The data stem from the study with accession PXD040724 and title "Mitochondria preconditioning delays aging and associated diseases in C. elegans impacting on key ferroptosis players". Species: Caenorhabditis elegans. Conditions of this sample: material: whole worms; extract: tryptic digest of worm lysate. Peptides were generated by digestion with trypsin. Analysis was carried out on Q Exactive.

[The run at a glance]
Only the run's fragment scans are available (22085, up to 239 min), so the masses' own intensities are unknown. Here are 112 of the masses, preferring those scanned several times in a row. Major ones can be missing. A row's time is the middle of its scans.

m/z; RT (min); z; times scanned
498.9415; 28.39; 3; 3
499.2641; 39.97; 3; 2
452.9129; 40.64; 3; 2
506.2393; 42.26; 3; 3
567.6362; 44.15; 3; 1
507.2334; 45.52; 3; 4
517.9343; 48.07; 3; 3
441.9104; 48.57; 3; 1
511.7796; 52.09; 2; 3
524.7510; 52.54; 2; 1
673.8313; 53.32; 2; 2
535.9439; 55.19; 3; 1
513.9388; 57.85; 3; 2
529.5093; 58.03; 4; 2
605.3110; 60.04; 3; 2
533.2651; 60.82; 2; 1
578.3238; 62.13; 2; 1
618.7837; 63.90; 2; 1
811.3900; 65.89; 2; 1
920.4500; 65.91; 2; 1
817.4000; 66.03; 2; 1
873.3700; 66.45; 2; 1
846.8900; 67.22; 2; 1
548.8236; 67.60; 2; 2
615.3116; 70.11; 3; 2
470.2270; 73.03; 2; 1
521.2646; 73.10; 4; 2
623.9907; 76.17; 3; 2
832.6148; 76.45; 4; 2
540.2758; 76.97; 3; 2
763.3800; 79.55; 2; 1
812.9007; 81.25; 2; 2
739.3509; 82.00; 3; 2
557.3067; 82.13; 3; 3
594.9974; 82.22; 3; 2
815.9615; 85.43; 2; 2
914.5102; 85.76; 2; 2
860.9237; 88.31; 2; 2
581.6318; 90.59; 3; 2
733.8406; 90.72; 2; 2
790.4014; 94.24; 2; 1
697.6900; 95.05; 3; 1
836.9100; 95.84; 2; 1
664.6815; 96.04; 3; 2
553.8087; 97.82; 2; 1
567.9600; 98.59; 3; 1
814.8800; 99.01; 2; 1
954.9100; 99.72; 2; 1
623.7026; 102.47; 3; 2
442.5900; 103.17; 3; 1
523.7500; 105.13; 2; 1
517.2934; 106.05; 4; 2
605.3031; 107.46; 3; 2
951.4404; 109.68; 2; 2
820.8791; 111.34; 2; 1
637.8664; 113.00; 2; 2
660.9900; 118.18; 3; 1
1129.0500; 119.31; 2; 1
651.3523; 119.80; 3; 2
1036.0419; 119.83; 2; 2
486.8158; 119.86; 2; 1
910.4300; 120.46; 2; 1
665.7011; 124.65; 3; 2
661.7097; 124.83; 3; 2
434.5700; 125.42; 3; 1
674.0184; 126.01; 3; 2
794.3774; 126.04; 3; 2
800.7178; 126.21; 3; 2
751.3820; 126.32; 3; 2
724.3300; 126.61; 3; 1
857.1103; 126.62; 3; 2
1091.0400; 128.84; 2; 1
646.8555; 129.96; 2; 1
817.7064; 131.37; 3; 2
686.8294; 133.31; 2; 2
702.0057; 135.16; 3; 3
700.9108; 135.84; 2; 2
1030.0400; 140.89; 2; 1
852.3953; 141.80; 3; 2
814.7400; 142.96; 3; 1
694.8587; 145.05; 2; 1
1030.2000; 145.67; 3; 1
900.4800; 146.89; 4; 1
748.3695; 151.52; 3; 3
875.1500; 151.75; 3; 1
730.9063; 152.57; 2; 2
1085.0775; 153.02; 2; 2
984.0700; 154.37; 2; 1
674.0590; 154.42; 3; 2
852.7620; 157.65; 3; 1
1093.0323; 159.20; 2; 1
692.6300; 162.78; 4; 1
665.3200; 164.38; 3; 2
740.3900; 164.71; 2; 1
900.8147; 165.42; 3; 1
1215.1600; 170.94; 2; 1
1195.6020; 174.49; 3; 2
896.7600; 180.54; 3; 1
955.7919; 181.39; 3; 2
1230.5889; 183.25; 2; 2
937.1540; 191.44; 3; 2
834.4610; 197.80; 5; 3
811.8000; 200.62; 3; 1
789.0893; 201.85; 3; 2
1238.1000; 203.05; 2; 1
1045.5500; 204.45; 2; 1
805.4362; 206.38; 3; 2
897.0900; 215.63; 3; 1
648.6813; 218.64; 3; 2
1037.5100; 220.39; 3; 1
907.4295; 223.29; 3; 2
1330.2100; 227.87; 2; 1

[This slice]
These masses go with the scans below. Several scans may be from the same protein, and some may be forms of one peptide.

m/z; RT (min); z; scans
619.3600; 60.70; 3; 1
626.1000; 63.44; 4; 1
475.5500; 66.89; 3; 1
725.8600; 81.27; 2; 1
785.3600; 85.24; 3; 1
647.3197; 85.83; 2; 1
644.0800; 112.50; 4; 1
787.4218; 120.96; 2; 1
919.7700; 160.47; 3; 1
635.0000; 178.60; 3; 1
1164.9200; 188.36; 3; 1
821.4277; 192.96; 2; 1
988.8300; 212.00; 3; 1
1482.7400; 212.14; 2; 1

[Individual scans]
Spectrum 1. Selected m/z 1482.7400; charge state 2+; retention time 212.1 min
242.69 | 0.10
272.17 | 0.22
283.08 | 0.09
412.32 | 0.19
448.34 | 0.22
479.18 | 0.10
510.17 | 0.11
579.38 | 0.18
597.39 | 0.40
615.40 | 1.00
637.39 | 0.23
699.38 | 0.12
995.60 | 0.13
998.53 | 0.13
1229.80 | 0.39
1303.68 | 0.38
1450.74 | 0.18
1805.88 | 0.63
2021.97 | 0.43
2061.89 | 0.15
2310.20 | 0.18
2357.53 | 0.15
Annotated peaks: 272.17 y2 | 699.38 y6 | 998.53 y8 | 1303.68 y11 | 1450.74 y12 | 1805.88 y15
Sequence: IAAQWFGGITNPEEFGTFWLNEALPR
Certainty: 0.60
Could also be: anything else 0.40
From: Aminopeptidase-like protein AC3.5 (AC3.5, Q17405), if the peptide is right

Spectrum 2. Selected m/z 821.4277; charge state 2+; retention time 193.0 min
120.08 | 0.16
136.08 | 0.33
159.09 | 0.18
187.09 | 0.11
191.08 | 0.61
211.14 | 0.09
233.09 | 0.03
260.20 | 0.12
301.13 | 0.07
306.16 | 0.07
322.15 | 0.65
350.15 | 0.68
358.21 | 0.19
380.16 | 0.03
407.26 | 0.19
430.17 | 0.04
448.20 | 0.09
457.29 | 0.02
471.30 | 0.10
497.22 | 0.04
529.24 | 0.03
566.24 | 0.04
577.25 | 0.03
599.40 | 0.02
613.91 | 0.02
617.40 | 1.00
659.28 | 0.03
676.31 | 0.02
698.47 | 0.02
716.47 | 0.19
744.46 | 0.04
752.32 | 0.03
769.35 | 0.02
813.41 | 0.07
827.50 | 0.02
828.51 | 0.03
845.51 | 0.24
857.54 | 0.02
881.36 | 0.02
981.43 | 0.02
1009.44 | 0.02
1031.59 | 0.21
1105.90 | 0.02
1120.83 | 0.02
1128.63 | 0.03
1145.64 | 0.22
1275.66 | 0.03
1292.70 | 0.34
Annotated peaks: 260.20 y2 | 407.26 y3 | 617.40 y5 | 716.47 y6 | 845.51 y7 | 1031.59 y8 | 1145.64 y9 | 1292.70 y10 | 350.15 b2 | 497.22 b3 | 827.50 y7-H2O | 322.15 a2 | 211.14 internal PL | 301.13 internal NW | 358.21 internal PLF | 430.17 internal NWE | 448.20 internal WFN | 471.30 internal PLFL | 529.24 internal NWEV | 120.08 immonium F | 136.08 immonium Y | 159.09 immonium W
Sequence: YWFNWEVPLFLK
Certainty: 0.99
Could also be: -
From: Aminopeptidase-like protein AC3.5 (AC3.5, Q17405)

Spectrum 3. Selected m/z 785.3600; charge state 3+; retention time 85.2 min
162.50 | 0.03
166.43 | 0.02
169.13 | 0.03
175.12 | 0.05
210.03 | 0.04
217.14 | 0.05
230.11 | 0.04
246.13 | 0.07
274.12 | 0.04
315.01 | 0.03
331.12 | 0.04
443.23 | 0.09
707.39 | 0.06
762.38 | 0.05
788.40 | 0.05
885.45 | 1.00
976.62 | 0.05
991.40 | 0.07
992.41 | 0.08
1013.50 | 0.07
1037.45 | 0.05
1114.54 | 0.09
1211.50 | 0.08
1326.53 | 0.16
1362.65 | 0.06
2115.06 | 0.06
Annotated peaks: 175.12 y1 | 788.40 y6 | 885.45 y7 | 443.23 y7++ | 1013.50 y8 | 1114.54 y9 | 1362.65 y11 | 331.12 b3 | 991.40 b9 | 230.11 internal TQ | 992.41 b9 13C
Sequence: NSEGKEQSMFTTQPSYSYLR at M+1
Certainty: 0.85
Could also be: anything else 0.15
From: Aminopeptidase-like protein AC3.5 (AC3.5, Q17405)

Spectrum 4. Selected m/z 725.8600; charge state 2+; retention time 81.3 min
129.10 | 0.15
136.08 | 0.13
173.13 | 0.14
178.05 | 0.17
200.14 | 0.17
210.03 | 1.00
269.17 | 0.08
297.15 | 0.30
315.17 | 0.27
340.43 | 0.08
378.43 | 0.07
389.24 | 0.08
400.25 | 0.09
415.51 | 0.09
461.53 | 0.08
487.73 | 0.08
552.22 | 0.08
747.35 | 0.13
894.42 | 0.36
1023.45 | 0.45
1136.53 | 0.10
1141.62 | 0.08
Annotated peaks: 389.24 y3 | 747.35 y6 | 894.42 y7 | 1023.45 y8 | 1136.53 y9 | 315.17 b3 | 129.10 y1-H2O | 297.15 b3-H2O | 173.13 a2
Sequence: VTNIEFDENLEK
Certainty: 0.90
Could also be: -
From: Aminopeptidase-like protein AC3.5 (AC3.5, Q17405)

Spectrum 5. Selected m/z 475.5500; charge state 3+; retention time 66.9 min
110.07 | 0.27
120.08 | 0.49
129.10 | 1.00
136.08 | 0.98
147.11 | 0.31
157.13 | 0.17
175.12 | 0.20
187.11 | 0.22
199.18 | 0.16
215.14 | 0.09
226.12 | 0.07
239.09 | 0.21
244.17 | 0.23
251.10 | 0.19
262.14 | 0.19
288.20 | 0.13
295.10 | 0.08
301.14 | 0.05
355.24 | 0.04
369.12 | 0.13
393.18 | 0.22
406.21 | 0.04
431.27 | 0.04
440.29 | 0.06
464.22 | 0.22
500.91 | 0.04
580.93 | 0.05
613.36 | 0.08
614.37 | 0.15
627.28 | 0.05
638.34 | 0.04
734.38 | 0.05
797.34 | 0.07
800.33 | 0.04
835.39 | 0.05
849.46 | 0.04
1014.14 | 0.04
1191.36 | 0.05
Annotated peaks: 147.11 y1 | 262.14 y2 | 393.18 y3 | 464.22 y4 | 627.28 y5 | 797.34 b7 | 129.10 y1-H2O | 406.21 b3-NH3 | 120.08 immonium F | 136.08 immonium Y
Sequence: KFFDSGDYAMDK at M+1
Certainty: 0.90
Could also be: -
From: mRNA stability protein (ensa-1, Q9XU56)

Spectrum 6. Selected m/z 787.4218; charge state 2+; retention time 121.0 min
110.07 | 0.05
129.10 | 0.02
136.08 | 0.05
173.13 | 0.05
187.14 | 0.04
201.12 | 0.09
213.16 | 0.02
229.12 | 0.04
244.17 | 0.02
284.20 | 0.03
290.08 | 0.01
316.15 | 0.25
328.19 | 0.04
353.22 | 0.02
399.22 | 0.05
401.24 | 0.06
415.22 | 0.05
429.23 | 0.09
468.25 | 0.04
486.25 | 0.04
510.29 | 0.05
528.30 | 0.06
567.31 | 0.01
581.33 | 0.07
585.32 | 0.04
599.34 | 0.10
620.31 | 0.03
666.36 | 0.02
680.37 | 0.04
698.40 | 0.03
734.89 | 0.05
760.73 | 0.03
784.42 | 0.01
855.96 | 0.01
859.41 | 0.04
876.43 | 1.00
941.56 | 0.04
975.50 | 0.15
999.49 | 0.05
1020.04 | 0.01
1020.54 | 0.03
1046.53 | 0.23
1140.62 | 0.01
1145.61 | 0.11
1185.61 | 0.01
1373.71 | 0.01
Annotated peaks: 876.43 y8 | 975.50 y9 | 1046.53 y10 | 1145.61 y11 | 1373.71 y13 | 201.12 b2 | 316.15 b3 | 429.23 b4 | 528.30 b5 | 599.34 b6 | 698.40 b7 | 859.41 y8-NH3 | 510.29 b5-H2O | 581.33 b6-H2O | 173.13 a2 | 401.24 a4 | 213.16 internal IV | 229.12 internal LD | 284.20 internal IVA | 328.19 internal DIV | 399.22 internal DIVA
Sequence: SLDIVAVPGFQTGNR
Certainty: 0.90
Could also be: -
From: Aminopeptidase-like protein AC3.5 (AC3.5, Q17405)

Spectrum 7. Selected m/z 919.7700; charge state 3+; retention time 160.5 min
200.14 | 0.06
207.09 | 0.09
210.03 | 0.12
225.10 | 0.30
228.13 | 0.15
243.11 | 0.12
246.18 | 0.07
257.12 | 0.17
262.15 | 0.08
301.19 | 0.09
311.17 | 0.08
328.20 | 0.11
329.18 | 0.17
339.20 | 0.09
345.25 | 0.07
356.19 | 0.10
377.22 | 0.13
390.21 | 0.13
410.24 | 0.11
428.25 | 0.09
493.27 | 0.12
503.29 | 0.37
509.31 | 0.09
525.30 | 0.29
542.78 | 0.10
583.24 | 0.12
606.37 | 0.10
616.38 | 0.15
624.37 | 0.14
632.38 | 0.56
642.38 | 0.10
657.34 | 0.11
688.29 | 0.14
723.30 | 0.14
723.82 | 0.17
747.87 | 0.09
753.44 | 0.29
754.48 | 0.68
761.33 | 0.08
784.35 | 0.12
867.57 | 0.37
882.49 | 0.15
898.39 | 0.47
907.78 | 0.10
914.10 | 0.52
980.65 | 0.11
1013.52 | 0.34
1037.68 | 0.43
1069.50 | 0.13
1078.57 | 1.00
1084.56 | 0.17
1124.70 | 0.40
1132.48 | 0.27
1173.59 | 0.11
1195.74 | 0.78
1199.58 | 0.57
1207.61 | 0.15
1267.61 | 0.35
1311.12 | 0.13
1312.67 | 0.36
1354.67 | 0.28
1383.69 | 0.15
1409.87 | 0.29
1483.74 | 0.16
Annotated peaks: 262.15 y2 | 390.21 y3 | 503.29 y4 | 616.38 y5 | 753.44 y6 | 377.22 y6++ | 882.49 y7 | 1013.52 y8 | 1084.56 y9 | 542.78 y9++ | 1199.58 y10 | 1312.67 y11 | 1383.69 y12 | 225.10 b2 | 583.24 b5 | 898.39 b8 | 1132.48 b10 | 747.87 y13-NH3++ | 207.09 b2-H2O | 914.10 parent-NH3+++ | 493.27 internal EHIL
Sequence: HSTEQSLDYANQAIDAMEHILQSR
Certainty: 0.99
Could also be: -
From: Aminopeptidase-like protein AC3.5 (AC3.5, Q17405)
Likely interfering peptide: TAGVVTIASGILPQLAVVK, 2+, precursor 919.06. Ions: 246.18 y2 | 329.18 b4 | 345.25 y3 | 428.25 b5 | 642.38 b7 | 754.48 y7 | 867.57 y8 | 980.65 y9 | 1037.68 y10 | 1124.70 y11 | 1195.74 y12 | 1409.87 y14

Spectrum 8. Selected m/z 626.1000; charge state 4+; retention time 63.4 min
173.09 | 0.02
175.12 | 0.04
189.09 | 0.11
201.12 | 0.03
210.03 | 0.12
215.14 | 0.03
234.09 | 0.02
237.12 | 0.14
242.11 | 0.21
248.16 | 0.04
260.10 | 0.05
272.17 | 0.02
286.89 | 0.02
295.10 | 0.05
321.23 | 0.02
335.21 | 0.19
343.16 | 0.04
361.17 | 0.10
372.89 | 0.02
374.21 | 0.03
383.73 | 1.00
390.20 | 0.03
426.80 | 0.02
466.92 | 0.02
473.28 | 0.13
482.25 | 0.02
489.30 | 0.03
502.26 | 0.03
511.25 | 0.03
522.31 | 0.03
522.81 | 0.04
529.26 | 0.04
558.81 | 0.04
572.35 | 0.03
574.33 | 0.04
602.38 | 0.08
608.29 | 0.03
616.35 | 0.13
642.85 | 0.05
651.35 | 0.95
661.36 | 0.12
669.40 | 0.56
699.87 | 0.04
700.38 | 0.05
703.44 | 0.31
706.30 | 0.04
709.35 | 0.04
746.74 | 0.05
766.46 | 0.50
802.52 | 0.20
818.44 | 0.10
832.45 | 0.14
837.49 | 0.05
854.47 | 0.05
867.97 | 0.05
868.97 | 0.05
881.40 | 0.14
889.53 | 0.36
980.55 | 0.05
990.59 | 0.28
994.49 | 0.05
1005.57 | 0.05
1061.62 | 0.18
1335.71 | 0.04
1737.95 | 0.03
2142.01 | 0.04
Annotated peaks: 175.12 y1 | 374.21 y3 | 473.28 y4 | 572.35 y5 | 669.40 y6 | 335.21 y6++ | 766.46 y7 | 383.73 y7++ | 837.49 y8 | 558.81 b12++ | 651.35 b15++ | 699.87 b16++ | 466.92 b16+++ | 832.45 b19++ | 867.97 b20++ | 700.38 b16++ 13C
Sequence: AGTGLGSKPHPLAGGPPPAAPPVVAQR at M+1
Certainty: 0.90
Could also be: -
From: mRNA stability protein (ensa-1, Q9XU56)

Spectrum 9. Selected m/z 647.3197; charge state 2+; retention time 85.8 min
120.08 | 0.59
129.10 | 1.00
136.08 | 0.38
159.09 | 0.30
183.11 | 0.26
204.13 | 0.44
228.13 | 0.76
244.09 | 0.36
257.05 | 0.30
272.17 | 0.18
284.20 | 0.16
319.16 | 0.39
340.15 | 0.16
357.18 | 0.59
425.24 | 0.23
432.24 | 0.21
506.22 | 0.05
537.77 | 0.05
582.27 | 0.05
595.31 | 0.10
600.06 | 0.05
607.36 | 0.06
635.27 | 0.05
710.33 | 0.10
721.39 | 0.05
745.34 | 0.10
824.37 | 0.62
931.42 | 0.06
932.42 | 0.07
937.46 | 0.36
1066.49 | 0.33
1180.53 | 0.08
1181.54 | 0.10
Annotated peaks: 204.13 y2 | 319.16 y3 | 432.24 y4 | 595.31 y5 | 710.33 y6 | 824.37 y7 | 937.46 y8 | 1066.49 y9 | 1180.53 y10 | 228.13 b2 | 357.18 b3 | 129.10 y1-H2O | 582.27 y10-NH3++ | 340.15 b3-NH3 | 244.09 internal NE | 506.22 internal LNDY | 136.08 immonium Y | 1181.54 y10 13C
Sequence: INELNDYLDGK
Certainty: 0.99
Could also be: -
From: Aminopeptidase-like protein AC3.5 (AC3.5, Q17405)

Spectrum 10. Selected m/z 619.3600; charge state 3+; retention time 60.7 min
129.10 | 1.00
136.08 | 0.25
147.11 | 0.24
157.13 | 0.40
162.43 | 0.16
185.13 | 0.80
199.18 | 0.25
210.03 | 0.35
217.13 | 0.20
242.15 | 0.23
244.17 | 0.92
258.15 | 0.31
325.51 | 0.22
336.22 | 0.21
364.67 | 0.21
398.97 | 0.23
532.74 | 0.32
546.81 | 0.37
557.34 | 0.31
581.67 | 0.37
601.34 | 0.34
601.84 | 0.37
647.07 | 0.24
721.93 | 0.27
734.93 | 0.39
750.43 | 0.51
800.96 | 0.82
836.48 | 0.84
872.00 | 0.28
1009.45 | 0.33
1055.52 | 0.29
Annotated peaks: 147.11 y1 | 601.34 y11++ | 721.93 y13++ | 750.43 y14++ | 800.96 y15++ | 836.48 y16++ | 872.00 y17++ | 581.67 y17+++ | 185.13 b2 | 734.93 b15++ | 129.10 y1-H2O | 258.15 y2-NH3 | 157.13 a2 | 242.15 internal LQ | 601.84 y11++ 13C
Sequence: LAATGKLPARPASSFLQK
Certainty: 0.90
Could also be: -
From: mRNA stability protein (ensa-1, Q9XU56)

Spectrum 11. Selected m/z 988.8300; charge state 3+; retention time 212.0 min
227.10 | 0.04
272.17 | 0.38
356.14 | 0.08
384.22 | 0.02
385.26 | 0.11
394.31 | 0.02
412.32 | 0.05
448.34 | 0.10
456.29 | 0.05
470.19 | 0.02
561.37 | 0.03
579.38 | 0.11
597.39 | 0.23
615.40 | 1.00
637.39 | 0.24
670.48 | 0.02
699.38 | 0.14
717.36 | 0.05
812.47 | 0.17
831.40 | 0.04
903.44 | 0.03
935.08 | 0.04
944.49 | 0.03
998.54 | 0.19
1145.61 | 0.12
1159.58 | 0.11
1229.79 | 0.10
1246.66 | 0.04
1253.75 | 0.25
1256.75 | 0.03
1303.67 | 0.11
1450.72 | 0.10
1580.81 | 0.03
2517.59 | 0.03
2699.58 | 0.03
Annotated peaks: 272.17 y2 | 385.26 y3 | 456.29 y4 | 699.38 y6 | 812.47 y7 | 998.54 y8 | 1145.61 y9 | 1246.66 y10 | 1303.67 y11 | 1450.72 y12 | 903.44 y15++ | 384.22 b4 | 717.36 b6 | 831.40 b8 | 944.49 b9 | 1159.58 b11 | 227.10 internal PE | 356.14 internal PEE
Sequence: IAAQWFGGITNPEEFGTFWLNEALPR
Certainty: 0.99
Could also be: -
From: Aminopeptidase-like protein AC3.5 (AC3.5, Q17405)

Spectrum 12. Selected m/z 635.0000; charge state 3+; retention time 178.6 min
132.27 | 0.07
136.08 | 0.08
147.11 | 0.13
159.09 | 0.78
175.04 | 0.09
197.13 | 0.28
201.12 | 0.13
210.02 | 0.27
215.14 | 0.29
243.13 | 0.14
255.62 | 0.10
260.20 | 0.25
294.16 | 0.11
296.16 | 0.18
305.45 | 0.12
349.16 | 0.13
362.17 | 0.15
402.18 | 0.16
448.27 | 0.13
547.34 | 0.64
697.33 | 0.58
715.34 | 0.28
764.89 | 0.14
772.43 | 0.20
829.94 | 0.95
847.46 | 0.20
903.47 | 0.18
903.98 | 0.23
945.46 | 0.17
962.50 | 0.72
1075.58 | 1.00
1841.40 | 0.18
Annotated peaks: 147.11 y1 | 260.20 y2 | 547.34 y5 | 847.46 y7 | 962.50 y8 | 1075.58 y9 | 243.13 b2 | 715.34 b6 | 945.46 y8-NH3 | 296.16 b3-H2O | 697.33 b6-H2O | 215.14 a2 | 201.12 internal TV | 402.18 internal TNW | 159.09 immonium W
Sequence: EIATNWIIDNWSTVLK
Certainty: 0.99
Could also be: -
From: Aminopeptidase-like protein AC3.5 (AC3.5, Q17405)

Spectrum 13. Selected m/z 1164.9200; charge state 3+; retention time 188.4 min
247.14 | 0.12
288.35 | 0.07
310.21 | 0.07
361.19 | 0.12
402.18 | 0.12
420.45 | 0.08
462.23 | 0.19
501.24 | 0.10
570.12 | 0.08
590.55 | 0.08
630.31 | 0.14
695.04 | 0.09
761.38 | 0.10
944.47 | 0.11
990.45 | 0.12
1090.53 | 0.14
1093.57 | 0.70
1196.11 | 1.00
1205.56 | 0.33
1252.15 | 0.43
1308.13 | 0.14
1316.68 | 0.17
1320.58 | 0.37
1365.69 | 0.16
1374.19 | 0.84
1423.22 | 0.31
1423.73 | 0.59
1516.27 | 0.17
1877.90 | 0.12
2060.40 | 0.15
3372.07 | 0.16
Annotated peaks: 761.38 y6 | 1090.53 y9 | 1205.56 y10 | 1320.58 y11 | 1093.57 y19++ | 1252.15 y22++ | 1423.22 y25++ | 1516.27 y26++ | 247.14 b2 | 361.19 b3 | 462.23 b4 | 990.45 b8 | 501.24 y4-H2O | 944.47 y8-NH3 | 630.31 b5-H2O | 1308.13 b23-H2O++ | 310.21 internal PLV | 402.18 internal NTW | 1423.73 y25++ 13C
Sequence: FVNTWVDQIGFPLVSVEKLDDETVELSQER
Certainty: 0.90
Could also be: -
From: Aminopeptidase-like protein AC3.5 (AC3.5, Q17405)

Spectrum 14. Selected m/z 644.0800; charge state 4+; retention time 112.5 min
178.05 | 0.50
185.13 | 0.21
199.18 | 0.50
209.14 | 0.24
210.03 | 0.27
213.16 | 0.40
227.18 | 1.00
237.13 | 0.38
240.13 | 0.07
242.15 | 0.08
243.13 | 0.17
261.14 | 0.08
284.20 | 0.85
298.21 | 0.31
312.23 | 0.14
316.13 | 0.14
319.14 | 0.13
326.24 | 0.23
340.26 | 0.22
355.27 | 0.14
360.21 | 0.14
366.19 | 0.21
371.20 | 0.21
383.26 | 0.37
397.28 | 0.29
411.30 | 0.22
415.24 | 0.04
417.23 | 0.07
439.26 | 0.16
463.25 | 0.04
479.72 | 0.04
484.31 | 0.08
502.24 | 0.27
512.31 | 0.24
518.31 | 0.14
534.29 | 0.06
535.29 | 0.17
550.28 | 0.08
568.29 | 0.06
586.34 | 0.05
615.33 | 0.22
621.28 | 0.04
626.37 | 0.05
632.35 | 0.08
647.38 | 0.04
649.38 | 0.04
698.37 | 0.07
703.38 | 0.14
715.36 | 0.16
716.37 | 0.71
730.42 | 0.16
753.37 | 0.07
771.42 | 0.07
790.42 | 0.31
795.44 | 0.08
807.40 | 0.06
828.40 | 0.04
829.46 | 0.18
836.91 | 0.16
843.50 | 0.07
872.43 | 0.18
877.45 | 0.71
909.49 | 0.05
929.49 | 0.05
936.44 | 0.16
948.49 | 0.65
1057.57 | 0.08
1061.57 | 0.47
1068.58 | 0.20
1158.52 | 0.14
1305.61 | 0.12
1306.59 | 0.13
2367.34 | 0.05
Annotated peaks: 371.20 y3 | 502.24 y4 | 615.33 y5 | 716.37 y6 | 829.46 y7 | 415.24 y7++ | 1068.58 y10 | 929.49 y17++ | 237.13 b2 | 568.29 b5 | 715.36 b6 | 479.72 b8++ | 1158.52 b10 | 1305.61 b11 | 836.91 b15++ | 872.43 b16++ | 698.37 y6-H2O | 366.19 b3-H2O | 463.25 b4-H2O | 550.28 b5-H2O | 828.40 b15-NH3++ | 209.14 a2 | 240.13 internal APA
Sequence: HVFPSFDQEAFKAPAAITLMHSK at M+1
Certainty: 0.99
Could also be: -
From: Aminopeptidase-like protein AC3.5 (AC3.5, Q17405)

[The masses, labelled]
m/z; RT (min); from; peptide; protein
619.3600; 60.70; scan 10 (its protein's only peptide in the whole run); LAATGKLPARPASSFLQK; ensa-1 (rests on one peptide)
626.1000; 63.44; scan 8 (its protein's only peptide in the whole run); AGTGLGSKPHPLAGGPPPAAPPVVAQR at M+1; ensa-1 (rests on one peptide)
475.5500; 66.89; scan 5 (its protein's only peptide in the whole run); KFFDSGDYAMDK at M+1; ensa-1 (rests on one peptide)
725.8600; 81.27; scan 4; VTNIEFDENLEK; AC3.5
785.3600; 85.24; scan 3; NSEGKEQSMFTTQPSYSYLR at M+1; AC3.5
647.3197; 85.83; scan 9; INELNDYLDGK; AC3.5
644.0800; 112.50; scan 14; HVFPSFDQEAFKAPAAITLMHSK at M+1; AC3.5
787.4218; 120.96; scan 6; SLDIVAVPGFQTGNR; AC3.5
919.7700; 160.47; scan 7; HSTEQSLDYANQAIDAMEHILQSR; AC3.5
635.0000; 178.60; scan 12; EIATNWIIDNWSTVLK; AC3.5
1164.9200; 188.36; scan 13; FVNTWVDQIGFPLVSVEKLDDETVELSQER; AC3.5
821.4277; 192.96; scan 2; YWFNWEVPLFLK; AC3.5
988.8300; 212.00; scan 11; IAAQWFGGITNPEEFGTFWLNEALPR; AC3.5
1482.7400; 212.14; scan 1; IAAQWFGGITNPEEFGTFWLNEALPR (uncertain); AC3.5, if the peptide is right

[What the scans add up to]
- Scans 2, 3, 4, 6, 7, 9, 11, 12, 13 and 14: 10 peptides of Aminopeptidase-like protein AC3.5 (AC3.5, Q17405). These scans cover residues 269-280, 318-360, 419-442, 447-461, 497-522, 645-674, 692-703, 984-999 and 1063-1073 of its 1090 residues. Scan 1 may belong here too.
- Scans 5, 8 and 10: 3 peptides of mRNA stability protein (ensa-1, Q9XU56). These scans cover residues 34-51, 57-68 and 71-97 of its 174 residues.